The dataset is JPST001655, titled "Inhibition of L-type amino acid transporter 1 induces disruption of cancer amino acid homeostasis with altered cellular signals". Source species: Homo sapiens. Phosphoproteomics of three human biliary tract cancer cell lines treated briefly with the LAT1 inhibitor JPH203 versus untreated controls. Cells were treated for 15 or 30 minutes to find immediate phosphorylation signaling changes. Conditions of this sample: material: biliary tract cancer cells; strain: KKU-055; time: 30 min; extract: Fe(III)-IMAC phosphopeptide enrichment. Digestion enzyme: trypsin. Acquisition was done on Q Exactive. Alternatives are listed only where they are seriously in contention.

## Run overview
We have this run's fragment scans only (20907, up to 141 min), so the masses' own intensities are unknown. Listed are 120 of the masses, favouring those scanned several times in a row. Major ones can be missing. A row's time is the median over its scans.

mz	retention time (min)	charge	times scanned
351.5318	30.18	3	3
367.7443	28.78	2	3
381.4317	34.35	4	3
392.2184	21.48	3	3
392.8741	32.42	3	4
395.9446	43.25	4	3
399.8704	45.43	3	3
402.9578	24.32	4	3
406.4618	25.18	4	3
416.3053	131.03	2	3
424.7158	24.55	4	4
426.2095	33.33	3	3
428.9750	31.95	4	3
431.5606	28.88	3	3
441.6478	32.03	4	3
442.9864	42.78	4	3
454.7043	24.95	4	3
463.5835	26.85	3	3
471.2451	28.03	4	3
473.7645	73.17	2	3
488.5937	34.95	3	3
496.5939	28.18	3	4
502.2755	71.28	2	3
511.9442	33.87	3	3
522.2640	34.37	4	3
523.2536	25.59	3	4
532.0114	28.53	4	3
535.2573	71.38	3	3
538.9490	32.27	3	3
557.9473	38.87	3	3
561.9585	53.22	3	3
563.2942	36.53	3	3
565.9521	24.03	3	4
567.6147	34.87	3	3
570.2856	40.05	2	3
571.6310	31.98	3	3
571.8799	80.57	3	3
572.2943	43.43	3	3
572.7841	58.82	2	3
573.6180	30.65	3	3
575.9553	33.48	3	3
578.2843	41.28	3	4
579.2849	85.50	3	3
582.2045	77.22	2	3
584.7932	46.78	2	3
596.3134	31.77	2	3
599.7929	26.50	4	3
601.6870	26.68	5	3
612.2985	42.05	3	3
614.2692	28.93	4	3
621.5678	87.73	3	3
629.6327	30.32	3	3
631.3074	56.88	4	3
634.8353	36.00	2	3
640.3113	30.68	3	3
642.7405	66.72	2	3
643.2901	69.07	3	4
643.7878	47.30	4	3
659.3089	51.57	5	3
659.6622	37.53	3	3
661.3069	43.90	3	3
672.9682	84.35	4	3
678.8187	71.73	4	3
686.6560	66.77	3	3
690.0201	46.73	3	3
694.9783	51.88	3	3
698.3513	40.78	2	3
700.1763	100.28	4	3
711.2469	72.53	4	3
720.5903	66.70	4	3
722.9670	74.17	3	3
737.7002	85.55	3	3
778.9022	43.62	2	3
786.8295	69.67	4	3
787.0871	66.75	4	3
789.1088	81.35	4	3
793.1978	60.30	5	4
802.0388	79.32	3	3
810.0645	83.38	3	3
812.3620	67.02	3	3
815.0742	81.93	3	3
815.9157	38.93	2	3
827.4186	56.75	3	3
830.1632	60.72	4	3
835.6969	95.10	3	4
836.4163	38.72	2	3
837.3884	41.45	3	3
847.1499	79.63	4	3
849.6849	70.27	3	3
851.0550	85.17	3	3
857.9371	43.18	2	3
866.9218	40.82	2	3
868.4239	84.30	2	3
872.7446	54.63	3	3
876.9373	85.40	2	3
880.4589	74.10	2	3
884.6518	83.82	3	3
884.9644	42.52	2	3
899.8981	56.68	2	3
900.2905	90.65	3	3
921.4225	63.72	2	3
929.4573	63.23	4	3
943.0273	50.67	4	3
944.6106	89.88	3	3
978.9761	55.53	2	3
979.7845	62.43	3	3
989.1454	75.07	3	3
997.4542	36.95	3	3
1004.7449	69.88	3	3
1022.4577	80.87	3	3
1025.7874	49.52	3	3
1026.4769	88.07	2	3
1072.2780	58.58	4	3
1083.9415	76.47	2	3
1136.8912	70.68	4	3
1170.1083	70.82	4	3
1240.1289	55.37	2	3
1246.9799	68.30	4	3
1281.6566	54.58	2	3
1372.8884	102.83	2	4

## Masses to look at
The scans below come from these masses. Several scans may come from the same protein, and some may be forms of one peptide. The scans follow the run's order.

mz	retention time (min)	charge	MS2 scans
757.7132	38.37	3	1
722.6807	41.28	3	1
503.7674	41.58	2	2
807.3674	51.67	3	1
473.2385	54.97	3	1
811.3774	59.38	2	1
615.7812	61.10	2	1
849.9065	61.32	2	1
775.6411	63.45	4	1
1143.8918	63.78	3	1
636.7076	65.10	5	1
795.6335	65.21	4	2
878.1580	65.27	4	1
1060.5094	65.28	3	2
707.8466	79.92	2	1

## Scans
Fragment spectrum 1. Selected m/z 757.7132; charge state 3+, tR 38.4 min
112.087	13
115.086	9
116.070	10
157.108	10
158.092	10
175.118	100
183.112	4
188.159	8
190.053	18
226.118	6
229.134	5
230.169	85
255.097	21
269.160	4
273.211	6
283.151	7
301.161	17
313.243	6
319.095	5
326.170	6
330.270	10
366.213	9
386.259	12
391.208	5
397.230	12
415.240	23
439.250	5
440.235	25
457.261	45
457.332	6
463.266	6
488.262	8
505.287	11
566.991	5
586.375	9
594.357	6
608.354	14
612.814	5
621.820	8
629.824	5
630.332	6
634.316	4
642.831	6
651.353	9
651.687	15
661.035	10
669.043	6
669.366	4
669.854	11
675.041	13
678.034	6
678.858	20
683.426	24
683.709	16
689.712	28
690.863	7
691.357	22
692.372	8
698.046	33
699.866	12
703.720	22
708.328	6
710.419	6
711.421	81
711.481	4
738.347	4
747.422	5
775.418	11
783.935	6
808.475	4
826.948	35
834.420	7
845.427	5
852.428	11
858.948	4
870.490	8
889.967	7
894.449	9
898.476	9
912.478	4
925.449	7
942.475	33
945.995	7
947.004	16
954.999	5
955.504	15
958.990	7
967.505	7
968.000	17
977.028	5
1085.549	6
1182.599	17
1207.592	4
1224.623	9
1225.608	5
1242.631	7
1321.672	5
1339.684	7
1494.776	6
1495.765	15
Fragment assignments:
112.087	Imm-R-NH3
157.108	y1-H2O
158.092	y1-NH3
175.118	y1
190.053	b1
229.134	y4-H3PO4++
230.169	tag ion
255.097	b2-CH4SO
319.095	b2
457.261	y4-H3PO4
651.687	y15+++
699.866	y13-H3PO4++
711.421	b4-CH4SO
747.422	a4
775.418	b4
808.475	b5-CH4SO
858.948	b13++
894.449	y8-H3PO4
977.028	y15++
Potential peptides:
#1 [+42.0106]-M[+15.9949]EVK[+229.1629]PPPGRPQPDS[+79.9663]GRR [fairly high, 90%]
From: Heterogeneous nuclear ribonucleoprotein A3 (HNRNPA3, P51991)

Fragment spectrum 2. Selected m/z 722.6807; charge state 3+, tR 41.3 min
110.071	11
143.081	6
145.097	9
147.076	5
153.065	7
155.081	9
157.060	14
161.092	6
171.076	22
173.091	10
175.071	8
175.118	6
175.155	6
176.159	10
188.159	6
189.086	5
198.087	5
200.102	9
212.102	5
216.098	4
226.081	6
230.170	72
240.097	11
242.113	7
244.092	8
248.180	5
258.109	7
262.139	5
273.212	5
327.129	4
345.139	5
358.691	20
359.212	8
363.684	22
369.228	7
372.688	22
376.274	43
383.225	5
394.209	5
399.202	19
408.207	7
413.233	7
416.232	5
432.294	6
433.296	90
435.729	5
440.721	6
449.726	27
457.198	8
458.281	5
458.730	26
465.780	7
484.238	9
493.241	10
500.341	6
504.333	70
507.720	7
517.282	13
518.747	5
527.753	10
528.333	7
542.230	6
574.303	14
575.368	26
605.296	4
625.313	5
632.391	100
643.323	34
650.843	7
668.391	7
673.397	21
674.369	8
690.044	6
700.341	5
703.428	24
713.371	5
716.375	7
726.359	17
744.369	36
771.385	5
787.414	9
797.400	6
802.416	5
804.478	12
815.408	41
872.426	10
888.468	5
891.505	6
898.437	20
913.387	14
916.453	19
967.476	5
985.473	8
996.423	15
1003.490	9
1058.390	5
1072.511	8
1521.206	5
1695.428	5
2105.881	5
Fragment assignments:
143.081	internal-AA
145.097	internal-TA-CO
147.076	internal-SS-CO
155.081	internal-TA-H2O
157.060	internal-SS-H2O
161.092	internal-TS-CO
171.076	internal-TS-H2O
173.091	internal-TA
175.071	internal-SS
189.086	internal-TS
198.087	internal-GTG-H2O
200.102	internal-AGA
216.098	internal-GTG
230.170	tag ion
359.212	b1
376.274	y1
416.232	b2
433.296	y2
504.333	y3
517.282	b3
574.303	b4
575.368	y4
632.391	y5
643.323	b5-H3PO4
703.428	y6
713.371	y14++
744.369	b6-H3PO4
804.478	y7
815.408	b7-H3PO4
891.505	y8
913.387	b7
916.453	b8-H3PO4
996.423	b8-H2O
1003.490	b9-H3PO4
Potential peptides:
#1 [+229.1629]-EGTGS[+79.9663]TATSSSSTAGAAGK[+229.1629] [fairly high, 90%]
#2 [+229.1629]-EGTGST[+79.9663]ATSSSSTAGAAGK[+229.1629] [very low, 10%]
From: Eukaryotic translation initiation factor 3 subunit H (EIF3H, O15372)

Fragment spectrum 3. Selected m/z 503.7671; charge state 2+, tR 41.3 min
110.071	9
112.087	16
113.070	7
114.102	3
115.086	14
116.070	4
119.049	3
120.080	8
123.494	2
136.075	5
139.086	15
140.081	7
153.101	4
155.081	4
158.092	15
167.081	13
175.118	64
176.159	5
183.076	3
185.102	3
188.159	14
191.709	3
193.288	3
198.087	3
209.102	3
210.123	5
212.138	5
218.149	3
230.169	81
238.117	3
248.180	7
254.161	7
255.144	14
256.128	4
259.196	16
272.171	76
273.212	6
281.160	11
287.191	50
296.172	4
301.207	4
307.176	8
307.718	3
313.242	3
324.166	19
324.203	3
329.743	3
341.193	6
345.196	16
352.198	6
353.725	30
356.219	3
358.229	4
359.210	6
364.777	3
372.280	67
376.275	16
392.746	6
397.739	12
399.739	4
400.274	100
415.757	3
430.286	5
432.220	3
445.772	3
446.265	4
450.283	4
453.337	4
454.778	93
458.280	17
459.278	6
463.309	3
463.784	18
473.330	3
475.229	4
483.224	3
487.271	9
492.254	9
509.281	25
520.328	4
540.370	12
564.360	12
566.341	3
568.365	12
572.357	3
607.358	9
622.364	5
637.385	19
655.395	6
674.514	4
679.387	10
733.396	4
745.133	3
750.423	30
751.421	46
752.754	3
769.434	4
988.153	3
Fragment assignments:
112.087	Imm-R-NH3
158.092	y1-NH3
175.118	y1
230.169	tag ion
254.161	y2-H2O
255.144	y2-NH3
259.196	a1
272.171	y2
287.191	b1
341.193	y3-H3PO4
372.280	a2
400.274	b2
454.778	prec-H3PO4++
509.281	y5-H3PO4
540.370	a4
568.365	b4
622.364	y6-H3PO4
637.385	b5-H3PO4
Potential peptides:
#1 [+229.1629]-GIPAS[+79.9663]PR [high, 98%]
From: Inositol-trisphosphate 3-kinase B (ITPKB, P27987)

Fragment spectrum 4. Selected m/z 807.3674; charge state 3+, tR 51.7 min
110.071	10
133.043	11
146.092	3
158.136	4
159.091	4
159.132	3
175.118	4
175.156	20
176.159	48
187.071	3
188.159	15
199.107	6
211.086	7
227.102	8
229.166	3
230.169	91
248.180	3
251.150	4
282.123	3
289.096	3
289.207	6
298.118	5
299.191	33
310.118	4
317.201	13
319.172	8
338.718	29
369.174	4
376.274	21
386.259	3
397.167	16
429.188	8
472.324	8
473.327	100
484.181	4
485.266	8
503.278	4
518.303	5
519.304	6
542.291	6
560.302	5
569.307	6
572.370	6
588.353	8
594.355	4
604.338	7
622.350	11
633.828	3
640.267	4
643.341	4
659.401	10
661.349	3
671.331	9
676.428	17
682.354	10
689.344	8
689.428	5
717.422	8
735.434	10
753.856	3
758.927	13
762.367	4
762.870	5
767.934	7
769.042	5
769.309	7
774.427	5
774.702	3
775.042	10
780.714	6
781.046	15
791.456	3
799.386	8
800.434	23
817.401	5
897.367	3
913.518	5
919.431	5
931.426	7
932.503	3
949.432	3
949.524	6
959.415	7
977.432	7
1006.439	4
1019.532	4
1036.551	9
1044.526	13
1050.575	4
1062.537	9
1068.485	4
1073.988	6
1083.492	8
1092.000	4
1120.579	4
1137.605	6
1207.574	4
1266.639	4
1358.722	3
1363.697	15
Fragment assignments:
133.043	Imm-C(cam)
159.091	Imm-W
230.169	tag ion
338.718	y4++
369.174	a1
376.274	y1
397.167	b1
485.266	b2-H3PO4
542.291	b3-H3PO4
560.302	y9-H2O++
569.307	y9++
572.370	y3-NH3
633.828	y10++
640.267	b3
659.401	y4-NH3
671.331	b4-H3PO4
676.428	y4
682.354	y11++
753.856	y12-NH3++
762.367	y12++
762.870	y12++ isotope
769.309	b4
774.427	y5-NH3
774.702	prec-H3PO4+++
791.456	y5
799.386	b5-H3PO4
897.367	b5
919.431	y15++
932.503	y7-NH3
949.524	y7
959.415	b6-H3PO4
1019.532	y8-NH3
1036.551	y8
1120.579	y9-NH3
1137.605	y9
1266.639	y10
1363.697	y11
Potential peptides:
#1 [+229.1629]-S[+79.9663]WGEQC[+57.0215]PETSGTDSGRK[+229.1629] [high, 99%]
From: Inositol-trisphosphate 3-kinase B (ITPKB, P27987)

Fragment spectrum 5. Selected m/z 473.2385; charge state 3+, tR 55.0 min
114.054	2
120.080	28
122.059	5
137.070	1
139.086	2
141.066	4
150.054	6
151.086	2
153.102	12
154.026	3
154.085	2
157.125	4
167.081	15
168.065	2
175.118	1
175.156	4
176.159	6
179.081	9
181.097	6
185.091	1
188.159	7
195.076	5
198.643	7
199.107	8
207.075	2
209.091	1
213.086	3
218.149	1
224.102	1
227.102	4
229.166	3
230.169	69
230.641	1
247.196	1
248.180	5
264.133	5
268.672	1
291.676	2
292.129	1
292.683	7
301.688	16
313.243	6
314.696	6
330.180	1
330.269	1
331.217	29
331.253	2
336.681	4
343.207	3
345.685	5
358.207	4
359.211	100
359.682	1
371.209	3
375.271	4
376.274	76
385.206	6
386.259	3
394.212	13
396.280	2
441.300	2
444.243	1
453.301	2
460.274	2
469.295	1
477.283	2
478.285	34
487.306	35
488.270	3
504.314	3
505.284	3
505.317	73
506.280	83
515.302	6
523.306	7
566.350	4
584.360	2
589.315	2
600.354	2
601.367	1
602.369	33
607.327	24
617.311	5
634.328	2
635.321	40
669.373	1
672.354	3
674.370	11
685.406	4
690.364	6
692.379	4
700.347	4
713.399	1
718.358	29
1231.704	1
Fragment assignments:
120.080	Imm-F
199.107	internal-PE-CO
209.091	internal-PE-H2O
227.102	internal-PE
230.169	tag ion
292.683	y3-H2O++
301.688	y3++
331.217	a1
343.207	y4-H3PO4++
359.211	b1
376.274	y1
478.285	a2
487.306	y2-H2O
488.270	b2-H2O
505.317	y2
506.280	b2
584.360	y3-H2O
602.369	y3
607.327	a3
617.311	b3-H2O
635.321	b3
685.406	y4-H3PO4
718.358	b4-H3PO4
Potential peptides:
#1 [+229.1629]-EFET[+79.9663]PEK[+229.1629] [high, 99%]
From: Nucleolar protein 58 (NOP58, Q9Y2X3)

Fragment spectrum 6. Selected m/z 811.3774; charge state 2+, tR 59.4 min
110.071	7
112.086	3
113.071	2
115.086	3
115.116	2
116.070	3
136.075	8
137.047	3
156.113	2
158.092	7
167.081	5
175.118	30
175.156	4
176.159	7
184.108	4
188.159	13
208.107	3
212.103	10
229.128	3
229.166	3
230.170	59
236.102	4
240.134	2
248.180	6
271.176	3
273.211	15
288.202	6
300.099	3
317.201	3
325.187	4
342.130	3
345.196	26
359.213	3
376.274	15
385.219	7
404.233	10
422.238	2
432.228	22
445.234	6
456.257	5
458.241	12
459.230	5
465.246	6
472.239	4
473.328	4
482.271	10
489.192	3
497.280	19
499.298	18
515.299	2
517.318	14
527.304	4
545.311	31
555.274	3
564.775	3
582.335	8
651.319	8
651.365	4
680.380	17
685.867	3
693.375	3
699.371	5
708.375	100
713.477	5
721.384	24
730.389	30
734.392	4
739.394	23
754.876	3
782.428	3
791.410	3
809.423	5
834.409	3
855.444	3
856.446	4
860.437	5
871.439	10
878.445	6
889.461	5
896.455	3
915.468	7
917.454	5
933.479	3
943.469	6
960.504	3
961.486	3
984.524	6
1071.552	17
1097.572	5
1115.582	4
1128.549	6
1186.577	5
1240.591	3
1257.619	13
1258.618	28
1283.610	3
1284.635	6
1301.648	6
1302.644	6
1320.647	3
Fragment assignments:
112.086	Imm-R-NH3
136.075	Imm-Y
158.092	y1-NH3
175.118	y1
230.170	tag ion
271.176	y2-NH3
288.202	y2
317.201	a1
325.187	internal-PNL
345.196	b1
385.219	y3-NH3
404.233	a2
432.228	b2
482.271	y4-NH3
499.298	y4
517.318	a3
527.304	b3-H2O
545.311	b3
582.335	y5-CH4SO
680.380	a4
708.375	b4
791.410	b5-H2O
809.423	b5
878.445	b6-H3PO4
Potential peptides:
#1 [+229.1629]-DSLYTS[+79.9663]M[+15.9949]PNLR [high, 98%]
From: Adhesion G protein-coupled receptor L2 (ADGRL2, O95490)

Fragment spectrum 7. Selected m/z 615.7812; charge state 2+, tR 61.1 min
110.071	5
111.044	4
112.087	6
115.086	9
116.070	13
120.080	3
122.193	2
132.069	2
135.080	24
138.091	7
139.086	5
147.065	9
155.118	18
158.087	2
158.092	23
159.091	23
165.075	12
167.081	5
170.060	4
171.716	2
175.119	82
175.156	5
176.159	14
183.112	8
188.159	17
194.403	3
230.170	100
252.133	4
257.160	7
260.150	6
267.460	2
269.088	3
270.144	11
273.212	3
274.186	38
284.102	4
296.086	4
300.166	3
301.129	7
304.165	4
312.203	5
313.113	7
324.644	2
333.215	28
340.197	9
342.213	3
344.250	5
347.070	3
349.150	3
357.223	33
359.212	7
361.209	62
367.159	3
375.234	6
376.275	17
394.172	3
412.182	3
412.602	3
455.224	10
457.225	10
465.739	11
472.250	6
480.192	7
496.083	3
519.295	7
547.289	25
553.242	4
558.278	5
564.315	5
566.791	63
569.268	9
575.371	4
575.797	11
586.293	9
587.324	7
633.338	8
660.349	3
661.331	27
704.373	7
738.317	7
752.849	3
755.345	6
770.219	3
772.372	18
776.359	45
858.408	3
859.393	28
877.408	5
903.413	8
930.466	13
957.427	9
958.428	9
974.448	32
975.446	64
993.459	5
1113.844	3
Fragment assignments:
112.087	Imm-R-NH3
158.092	y1-NH3
159.091	Imm-W
175.119	y1
230.170	tag ion
257.160	y2-NH3
274.186	y2
301.129	internal-WN
333.215	a1
357.223	y3-H3PO4
361.209	b1
472.250	y4-H3PO4
519.295	a2
547.289	b2
566.791	prec-H3PO4++
586.293	y5-H3PO4
633.338	a3
661.331	b3
772.372	y6-H3PO4
776.359	b4
859.393	b5-H3PO4
Potential peptides:
#1 [+229.1629]-MWNDT[+79.9663]VR [high, 99%]
From: Adhesion G protein-coupled receptor L2 (ADGRL2, O95490) (or a close relative)

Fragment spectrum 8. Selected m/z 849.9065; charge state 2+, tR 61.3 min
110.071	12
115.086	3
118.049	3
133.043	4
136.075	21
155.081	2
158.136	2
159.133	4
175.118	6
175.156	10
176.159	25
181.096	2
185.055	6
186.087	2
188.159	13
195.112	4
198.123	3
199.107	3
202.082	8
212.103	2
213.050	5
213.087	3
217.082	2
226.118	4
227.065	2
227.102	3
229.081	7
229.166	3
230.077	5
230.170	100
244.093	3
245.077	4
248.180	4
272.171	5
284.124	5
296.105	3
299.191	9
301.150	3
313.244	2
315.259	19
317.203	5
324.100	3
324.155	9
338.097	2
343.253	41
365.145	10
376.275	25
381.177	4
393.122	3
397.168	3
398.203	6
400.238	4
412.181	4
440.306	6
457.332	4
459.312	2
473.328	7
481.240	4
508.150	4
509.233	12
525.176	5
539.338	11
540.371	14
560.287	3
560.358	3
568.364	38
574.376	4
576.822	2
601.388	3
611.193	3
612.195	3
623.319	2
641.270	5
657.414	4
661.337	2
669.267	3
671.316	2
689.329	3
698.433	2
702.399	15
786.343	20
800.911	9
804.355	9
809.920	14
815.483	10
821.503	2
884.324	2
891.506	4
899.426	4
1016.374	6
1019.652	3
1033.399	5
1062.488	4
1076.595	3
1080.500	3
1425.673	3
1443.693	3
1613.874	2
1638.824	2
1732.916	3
Fragment assignments:
136.075	Imm-Y
230.170	tag ion
376.275	y1
397.168	b1
539.338	y2
671.316	b4-H3PO4
702.399	y3
786.343	b5-H3PO4
800.911	prec-H3PO4++
815.483	y4
884.324	b5
899.426	b6-H3PO4
1062.488	b7-H3PO4
Potential peptides:
#1 [+229.1629]-S[+79.9663]ENEDIYYK[+229.1629] [high, 99%]
From: Adhesion G protein-coupled receptor L2 (ADGRL2, O95490)

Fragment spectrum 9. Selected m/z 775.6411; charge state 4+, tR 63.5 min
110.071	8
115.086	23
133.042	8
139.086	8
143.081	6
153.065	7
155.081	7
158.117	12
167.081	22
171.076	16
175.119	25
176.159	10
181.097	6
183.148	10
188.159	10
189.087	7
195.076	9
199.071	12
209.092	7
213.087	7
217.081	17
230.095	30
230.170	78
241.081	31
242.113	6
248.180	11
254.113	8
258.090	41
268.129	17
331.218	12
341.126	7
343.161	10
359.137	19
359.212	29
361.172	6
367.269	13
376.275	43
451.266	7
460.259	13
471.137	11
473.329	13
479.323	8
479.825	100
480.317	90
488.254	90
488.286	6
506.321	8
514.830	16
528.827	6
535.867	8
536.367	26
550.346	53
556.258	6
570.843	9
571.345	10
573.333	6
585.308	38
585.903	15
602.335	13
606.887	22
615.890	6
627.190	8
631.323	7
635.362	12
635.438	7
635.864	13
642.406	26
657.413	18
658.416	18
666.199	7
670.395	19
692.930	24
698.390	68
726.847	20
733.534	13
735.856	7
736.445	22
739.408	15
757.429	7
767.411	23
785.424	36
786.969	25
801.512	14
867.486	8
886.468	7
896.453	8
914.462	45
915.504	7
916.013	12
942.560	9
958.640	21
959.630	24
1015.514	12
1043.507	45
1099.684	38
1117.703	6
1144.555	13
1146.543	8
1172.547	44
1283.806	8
Fragment assignments:
133.042	Imm-C(cam)
171.076	internal-TS-H2O
189.087	internal-TS
199.071	internal-SE-H2O
217.081	internal-SE
230.095	internal-PC[+57.0215]-CO
230.170	tag ion
258.090	internal-PC[+57.0215]
331.218	a1
341.126	internal-PC[+57.0215]T-H2O
359.137	internal-PC[+57.0215]T
359.212	b1
361.172	internal-TSTA
367.269	y2++
376.275	y1
460.259	a2
480.317	y4++
488.254	b2
514.830	y5-H3PO4++
550.346	y6-H3PO4++
556.258	internal-PLSEE
585.308	b3
606.887	y7-H3PO4++
642.406	y8-H3PO4++
670.395	a4
692.930	y9-H3PO4++
698.390	b4
733.534	y2
736.445	y10-H3PO4++
757.429	a5
767.411	b5-H2O
785.424	b5
786.969	y11-H3PO4++
886.468	a6
896.453	b6-H2O
914.462	b6
915.504	y13-H3PO4++
916.013	y13-H3PO4++ isotope
959.630	y4
1015.514	a7
1043.507	b7
1099.684	y6-H3PO4
1144.555	a8
1172.547	b8
1283.806	y8-H3PO4
Potential peptides:
#1 [+229.1629]-EEPLSEEEPC[+57.0215]TSTAIAS[+79.9663]PEK[+229.1629]K[+229.1629] [high, 99%]
From: Nucleolar protein 58 (NOP58, Q9Y2X3)

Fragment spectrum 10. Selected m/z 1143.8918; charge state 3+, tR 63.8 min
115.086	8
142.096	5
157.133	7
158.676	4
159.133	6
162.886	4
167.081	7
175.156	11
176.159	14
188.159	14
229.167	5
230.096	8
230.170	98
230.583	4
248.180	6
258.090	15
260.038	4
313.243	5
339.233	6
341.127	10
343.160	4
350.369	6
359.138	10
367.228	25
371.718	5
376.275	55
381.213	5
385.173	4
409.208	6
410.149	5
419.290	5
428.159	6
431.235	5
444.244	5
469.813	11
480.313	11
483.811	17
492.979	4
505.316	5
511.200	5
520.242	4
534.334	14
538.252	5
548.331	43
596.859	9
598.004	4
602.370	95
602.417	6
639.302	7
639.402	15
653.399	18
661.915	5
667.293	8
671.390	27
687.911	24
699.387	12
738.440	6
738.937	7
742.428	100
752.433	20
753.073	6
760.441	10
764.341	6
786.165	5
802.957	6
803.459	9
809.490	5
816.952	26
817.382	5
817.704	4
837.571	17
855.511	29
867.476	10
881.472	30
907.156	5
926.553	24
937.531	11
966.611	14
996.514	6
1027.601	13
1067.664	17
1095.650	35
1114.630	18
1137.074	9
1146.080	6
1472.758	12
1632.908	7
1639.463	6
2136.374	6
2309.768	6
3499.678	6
Fragment assignments:
230.096	internal-PC[+57.0215]-CO
230.170	tag ion
258.090	internal-PC[+57.0215]
339.233	a1
341.127	internal-PC[+57.0215]T-H2O
359.138	internal-PC[+57.0215]T
367.228	b1
371.718	y5-H3PO4++
376.275	y1
419.290	b3++
480.313	b2
483.811	b4++
505.316	y2
548.331	b5++
596.859	b6++
602.370	y3
653.399	b7++
671.390	y4-H3PO4
687.911	b8-H3PO4++
742.428	y5-H3PO4
752.433	b9-H3PO4++
816.952	b10-H3PO4++
837.571	b3
855.511	y6-H3PO4
881.472	b11-H3PO4++
926.553	y7-H3PO4
966.611	b4
1027.601	y8-H3PO4
1067.664	a5
1095.650	b5
1114.630	y9-H3PO4
1472.758	y12-H3PO4
1632.908	b10-H3PO4
Potential peptides:
#1 [+229.1629]-HIK[+229.1629]EEPLS[+79.9663]EEEPC[+57.0215]TSTAIAS[+79.9663]PEK[+229.1629] [high, 99%]
From: Nucleolar protein 58 (NOP58, Q9Y2X3)

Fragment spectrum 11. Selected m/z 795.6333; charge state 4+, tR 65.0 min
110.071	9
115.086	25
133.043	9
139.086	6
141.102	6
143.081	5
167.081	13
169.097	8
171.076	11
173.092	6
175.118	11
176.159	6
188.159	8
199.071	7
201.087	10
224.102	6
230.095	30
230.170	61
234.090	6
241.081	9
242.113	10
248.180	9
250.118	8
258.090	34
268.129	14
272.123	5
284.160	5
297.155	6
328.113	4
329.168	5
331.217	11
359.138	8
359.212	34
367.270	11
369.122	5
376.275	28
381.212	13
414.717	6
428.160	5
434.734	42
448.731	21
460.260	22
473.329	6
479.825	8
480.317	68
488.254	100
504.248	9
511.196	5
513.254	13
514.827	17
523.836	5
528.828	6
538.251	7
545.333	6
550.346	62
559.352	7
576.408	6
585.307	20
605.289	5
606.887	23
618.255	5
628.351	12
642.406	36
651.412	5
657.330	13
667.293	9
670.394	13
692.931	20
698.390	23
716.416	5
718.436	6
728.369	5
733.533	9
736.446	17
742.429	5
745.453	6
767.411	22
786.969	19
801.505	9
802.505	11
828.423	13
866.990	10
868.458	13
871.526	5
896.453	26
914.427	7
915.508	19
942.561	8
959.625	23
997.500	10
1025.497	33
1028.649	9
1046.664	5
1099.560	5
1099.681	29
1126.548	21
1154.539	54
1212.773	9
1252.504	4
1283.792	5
Relative to scan 9, this peptide measures about 79.97 Da heavier. The peaks in common include that scan's b2, b3, b4, y1, y2, y2++, y4 and y4++. Shifted by that mass: scan 9's b8 to 1252.504.
Fragment assignments:
133.043	Imm-C(cam)
173.092	internal-TA
230.095	internal-PC[+57.0215]-CO
230.170	tag ion
258.090	internal-PC[+57.0215]
331.217	a1
359.138	internal-PC[+57.0215]T
359.212	b1
367.270	y2++
376.275	y1
460.260	a2
480.317	y4++
488.254	b2
514.827	y5-H3PO4++
550.346	y6-H3PO4++
585.307	b3
606.887	y7-H3PO4++
618.255	internal-PC[+57.0215]TSTA
642.406	y8-H3PO4++
670.394	a4
692.931	y9-H3PO4++
698.390	b4
733.533	y2
736.446	y10-H3PO4++
767.411	b5-H3PO4
786.969	y11-H3PO4++
866.990	y12-H3PO4++
896.453	b6-H3PO4
915.508	y13-H3PO4++
959.625	y4
1025.497	b7-H3PO4
1028.649	y5-H3PO4
1099.681	y6-H3PO4
1154.539	b8-H3PO4
1212.773	y7-H3PO4
1252.504	b8
Potential peptides:
#1 [+229.1629]-EEPLS[+79.9663]EEEPC[+57.0215]TSTAIAS[+79.9663]PEK[+229.1629]K[+229.1629] [high, 99%]
From: Nucleolar protein 58 (NOP58, Q9Y2X3)

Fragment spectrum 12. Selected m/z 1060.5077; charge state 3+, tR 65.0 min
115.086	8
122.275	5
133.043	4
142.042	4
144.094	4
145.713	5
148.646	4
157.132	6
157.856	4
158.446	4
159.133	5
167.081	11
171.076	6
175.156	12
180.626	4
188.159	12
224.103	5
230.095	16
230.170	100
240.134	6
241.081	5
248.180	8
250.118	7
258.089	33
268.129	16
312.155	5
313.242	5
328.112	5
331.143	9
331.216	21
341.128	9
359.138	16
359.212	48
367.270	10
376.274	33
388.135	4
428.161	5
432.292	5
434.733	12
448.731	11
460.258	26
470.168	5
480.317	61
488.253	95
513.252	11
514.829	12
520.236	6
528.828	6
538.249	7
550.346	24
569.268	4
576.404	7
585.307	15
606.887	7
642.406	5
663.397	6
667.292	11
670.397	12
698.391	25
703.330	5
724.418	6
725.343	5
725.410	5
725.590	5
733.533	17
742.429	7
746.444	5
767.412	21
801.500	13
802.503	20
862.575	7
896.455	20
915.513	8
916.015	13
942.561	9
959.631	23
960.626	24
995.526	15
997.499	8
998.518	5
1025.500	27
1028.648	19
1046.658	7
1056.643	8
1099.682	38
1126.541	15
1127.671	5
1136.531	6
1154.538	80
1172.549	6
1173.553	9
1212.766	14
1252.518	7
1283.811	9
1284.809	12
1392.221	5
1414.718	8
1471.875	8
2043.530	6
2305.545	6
Same neutral mass as scan 11, in a different charge state and at about the same time. The peaks in common include scan 11's b3, b4, b8, y1, y2, y2++, y4 and y4++.
Fragment assignments:
133.043	Imm-C(cam)
230.095	internal-PC[+57.0215]-CO
230.170	tag ion
258.089	internal-PC[+57.0215]
331.216	a1
341.128	internal-PC[+57.0215]T-H2O
359.138	internal-PC[+57.0215]T
359.212	b1
367.270	y2++
376.274	y1
388.135	internal-EEE
460.258	a2
480.317	y4++
488.253	b2
514.829	y5-H3PO4++
550.346	y6-H3PO4++
585.307	b3
606.887	y7-H3PO4++
642.406	y8-H3PO4++
670.397	a4
698.391	b4
733.533	y2
767.412	b5-H3PO4
862.575	y3
896.455	b6-H3PO4
915.513	y13-H3PO4++
916.015	y13-H3PO4++ isotope
959.631	y4
960.626	y4 isotope
1025.500	b7-H3PO4
1028.648	y5-H3PO4
1099.682	y6-H3PO4
1154.538	b8-H3PO4
1212.766	y7-H3PO4
1252.518	b8
1283.811	y8-H3PO4
1284.809	y8-H3PO4 isotope
1471.875	y10-H3PO4
Potential peptides:
#1 [+229.1629]-EEPLS[+79.9663]EEEPC[+57.0215]TSTAIAS[+79.9663]PEK[+229.1629]K[+229.1629] [high, 99%]
From: Nucleolar protein 58 (NOP58, Q9Y2X3)

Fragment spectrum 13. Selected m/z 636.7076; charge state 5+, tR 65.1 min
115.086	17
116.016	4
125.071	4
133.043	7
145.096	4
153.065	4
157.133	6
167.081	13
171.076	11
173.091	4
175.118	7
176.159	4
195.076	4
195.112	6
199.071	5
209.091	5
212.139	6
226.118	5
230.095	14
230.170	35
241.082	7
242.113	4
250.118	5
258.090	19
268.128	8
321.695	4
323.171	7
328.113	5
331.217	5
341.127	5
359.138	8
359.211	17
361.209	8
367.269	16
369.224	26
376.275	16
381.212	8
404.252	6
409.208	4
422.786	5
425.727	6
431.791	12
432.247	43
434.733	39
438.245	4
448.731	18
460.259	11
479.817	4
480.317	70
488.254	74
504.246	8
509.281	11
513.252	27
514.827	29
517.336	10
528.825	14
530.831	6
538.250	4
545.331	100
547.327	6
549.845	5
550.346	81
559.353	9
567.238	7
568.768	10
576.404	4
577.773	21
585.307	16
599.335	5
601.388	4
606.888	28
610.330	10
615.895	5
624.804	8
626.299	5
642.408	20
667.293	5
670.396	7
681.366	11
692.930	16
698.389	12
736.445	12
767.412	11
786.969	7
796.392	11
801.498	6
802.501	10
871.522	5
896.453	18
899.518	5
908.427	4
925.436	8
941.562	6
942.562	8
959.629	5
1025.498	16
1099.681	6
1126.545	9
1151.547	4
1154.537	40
Same neutral mass as scan 12, at another charge and at about the same time. Shared peaks include that scan's b1, b2, b3, b4, y1, y2++, y4 and y4++.
Fragment assignments:
133.043	Imm-C(cam)
145.096	internal-TA-CO
173.091	internal-TA
230.095	internal-PC[+57.0215]-CO
230.170	tag ion
258.090	internal-PC[+57.0215]
331.217	a1
341.127	internal-PC[+57.0215]T-H2O
359.138	internal-PC[+57.0215]T
359.211	b1
367.269	y2++
376.275	y1
422.786	y3-H2O++
431.791	y3++
460.259	a2
480.317	y4++
488.254	b2
514.827	y5-H3PO4++
550.346	y6-H3PO4++
585.307	b3
599.335	y6++
606.888	y7-H3PO4++
642.408	y8-H3PO4++
670.396	a4
692.930	y9-H3PO4++
698.389	b4
736.445	y10-H3PO4++
767.412	b5-H3PO4
786.969	y11-H3PO4++
896.453	b6-H3PO4
959.629	y4
1025.498	b7-H3PO4
1099.681	y6-H3PO4
1154.537	b8-H3PO4
Potential peptides:
#1 [+229.1629]-EEPLS[+79.9663]EEEPC[+57.0215]TSTAIAS[+79.9663]PEK[+229.1629]K[+229.1629] [high, 99%]
From: Nucleolar protein 58 (NOP58, Q9Y2X3)

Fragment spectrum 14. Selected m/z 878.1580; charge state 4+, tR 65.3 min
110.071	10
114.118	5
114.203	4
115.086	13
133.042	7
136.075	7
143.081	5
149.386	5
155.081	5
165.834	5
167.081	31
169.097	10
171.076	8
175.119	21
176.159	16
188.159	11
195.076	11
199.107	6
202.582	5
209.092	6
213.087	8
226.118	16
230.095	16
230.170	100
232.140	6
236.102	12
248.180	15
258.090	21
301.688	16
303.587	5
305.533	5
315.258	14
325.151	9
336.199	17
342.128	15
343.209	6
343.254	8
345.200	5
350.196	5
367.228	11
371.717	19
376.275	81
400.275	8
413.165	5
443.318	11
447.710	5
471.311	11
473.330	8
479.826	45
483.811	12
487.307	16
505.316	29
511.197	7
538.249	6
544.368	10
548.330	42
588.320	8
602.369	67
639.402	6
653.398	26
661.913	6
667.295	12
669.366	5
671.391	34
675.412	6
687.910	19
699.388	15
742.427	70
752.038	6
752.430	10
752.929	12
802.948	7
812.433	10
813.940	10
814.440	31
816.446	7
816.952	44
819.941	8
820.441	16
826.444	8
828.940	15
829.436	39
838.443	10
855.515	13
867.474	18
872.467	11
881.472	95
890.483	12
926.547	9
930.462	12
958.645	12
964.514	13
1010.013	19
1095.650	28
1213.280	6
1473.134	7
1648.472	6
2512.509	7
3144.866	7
Fragment assignments:
110.071	Imm-H
133.042	Imm-C(cam)
230.095	internal-PC[+57.0215]-CO
230.170	tag ion
258.090	internal-PC[+57.0215]
301.688	y3++
336.199	y4-H3PO4++
367.228	b1
371.717	y5-H3PO4++
376.275	y1
483.811	b4++
487.307	y2-H2O
505.316	y2
548.330	b5++
602.369	y3
653.398	b7++
671.391	y4-H3PO4
687.910	b8-H3PO4++
742.427	y5-H3PO4
752.430	b9-H3PO4++
752.929	b9-H3PO4++ isotope
816.952	b10-H3PO4++
855.515	y6-H3PO4
881.472	b11-H3PO4++
926.547	y7-H3PO4
930.462	b11++
1010.013	b13-H3PO4++
1095.650	b5
Potential peptides:
#1 [+229.1629]-HIK[+229.1629]EEPLS[+79.9663]EEEPC[+57.0215]TS[+79.9663]TAIAS[+79.9663]PEK[+229.1629] [low, 40%]
#2 [+229.1629]-HIK[+229.1629]EEPLS[+79.9663]EEEPC[+57.0215]TST[+79.9663]AIAS[+79.9663]PEK[+229.1629] [very low, 30%]
#3 [+229.1629]-HIK[+229.1629]EEPLS[+79.9663]EEEPC[+57.0215]T[+79.9663]STAIAS[+79.9663]PEK[+229.1629] [very low, 25%]
From: Nucleolar protein 58 (NOP58, Q9Y2X3)

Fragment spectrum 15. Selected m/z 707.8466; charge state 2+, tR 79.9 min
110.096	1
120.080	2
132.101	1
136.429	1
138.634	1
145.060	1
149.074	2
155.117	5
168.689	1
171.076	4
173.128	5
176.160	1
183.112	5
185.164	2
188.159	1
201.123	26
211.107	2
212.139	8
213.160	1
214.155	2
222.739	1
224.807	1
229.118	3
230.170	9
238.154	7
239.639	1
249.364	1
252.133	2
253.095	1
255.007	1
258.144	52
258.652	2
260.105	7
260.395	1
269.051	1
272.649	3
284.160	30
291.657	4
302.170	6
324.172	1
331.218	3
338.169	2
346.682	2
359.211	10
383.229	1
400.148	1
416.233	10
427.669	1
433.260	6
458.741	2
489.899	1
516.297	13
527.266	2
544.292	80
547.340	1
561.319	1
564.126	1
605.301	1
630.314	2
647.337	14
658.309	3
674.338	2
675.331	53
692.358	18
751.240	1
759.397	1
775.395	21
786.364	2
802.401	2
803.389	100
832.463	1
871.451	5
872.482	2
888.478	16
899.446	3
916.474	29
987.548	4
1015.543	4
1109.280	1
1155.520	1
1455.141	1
Fragment assignments:
132.101	y1
185.164	internal-LV-CO
201.123	y2-H3PO4
213.160	internal-LV
230.170	tag ion
260.105	internal-QM
269.051	internal-TS[+79.9663]
302.170	y3-H3PO4
331.218	a1
359.211	b1
400.148	y3
416.233	b2
516.297	a3
527.266	b3-NH3
544.292	b3
647.337	a4
658.309	b4-NH3
675.331	b4
775.395	a5
786.364	b5-NH3
803.389	b5
888.478	a6
899.446	b6-NH3
916.474	b6
987.548	a7
1015.543	b7
Potential peptides:
#1 [+229.1629]-EGQMQLVTS[+79.9663]L [fairly high, 95%]
#2 [+229.1629]-EGQMQLVT[+79.9663]SL [very low, 5%]
From: Adhesion G protein-coupled receptor L2 (ADGRL2, O95490)

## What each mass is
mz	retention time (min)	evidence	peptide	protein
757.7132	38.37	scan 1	[+42.0106]-M[+15.9949]EVK[+229.1629]PPPGRPQPDS[+79.9663]GRR	HNRNPA3
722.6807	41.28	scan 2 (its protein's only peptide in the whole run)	[+229.1629]-EGTGS[+79.9663]TATSSSSTAGAAGK[+229.1629] (site uncertain)	EIF3H (rests on one peptide)
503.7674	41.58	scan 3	[+229.1629]-GIPAS[+79.9663]PR	ITPKB
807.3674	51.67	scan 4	[+229.1629]-S[+79.9663]WGEQC[+57.0215]PETSGTDSGRK[+229.1629]	ITPKB
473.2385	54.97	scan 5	[+229.1629]-EFET[+79.9663]PEK[+229.1629]	NOP58
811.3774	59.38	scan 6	[+229.1629]-DSLYTS[+79.9663]M[+15.9949]PNLR	ADGRL2
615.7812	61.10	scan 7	[+229.1629]-MWNDT[+79.9663]VR	ADGRL2 (or a close relative)
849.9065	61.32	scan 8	[+229.1629]-S[+79.9663]ENEDIYYK[+229.1629]	ADGRL2
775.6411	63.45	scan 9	[+229.1629]-EEPLSEEEPC[+57.0215]TSTAIAS[+79.9663]PEK[+229.1629]K[+229.1629]	NOP58
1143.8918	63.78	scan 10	[+229.1629]-HIK[+229.1629]EEPLS[+79.9663]EEEPC[+57.0215]TSTAIAS[+79.9663]PEK[+229.1629]	NOP58
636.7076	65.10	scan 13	[+229.1629]-EEPLS[+79.9663]EEEPC[+57.0215]TSTAIAS[+79.9663]PEK[+229.1629]K[+229.1629]	NOP58
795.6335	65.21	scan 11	[+229.1629]-EEPLS[+79.9663]EEEPC[+57.0215]TSTAIAS[+79.9663]PEK[+229.1629]K[+229.1629]	NOP58
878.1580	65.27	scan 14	[+229.1629]-HIK[+229.1629]EEPLS[+79.9663]EEEPC[+57.0215]TS[+79.9663]TAIAS[+79.9663]PEK[+229.1629] (site uncertain)	NOP58
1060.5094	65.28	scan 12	[+229.1629]-EEPLS[+79.9663]EEEPC[+57.0215]TSTAIAS[+79.9663]PEK[+229.1629]K[+229.1629]	NOP58
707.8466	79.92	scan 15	[+229.1629]-EGQMQLVTS[+79.9663]L (site uncertain)	ADGRL2

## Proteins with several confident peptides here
- Scans 3 and 4: 2 peptides of Inositol-trisphosphate 3-kinase B (ITPKB, P27987). These scans cover residues 204-220 and 260-266 of its 946 residues.
- Scans 5, 9, 10, 11, 12, 13 and 14: 3 peptides of Nucleolar protein 58 (NOP58, Q9Y2X3). These scans cover residues 31-37 and 495-518 of its 529 residues.
- Scans 6, 7, 8 and 15: 4 peptides of Adhesion G protein-coupled receptor L2 (ADGRL2, O95490). These scans cover residues 1139-1145, 1369-1379, 1400-1408 and 1450-1459 of its 1459 residues. 1 of the peptides could also come from a close relative.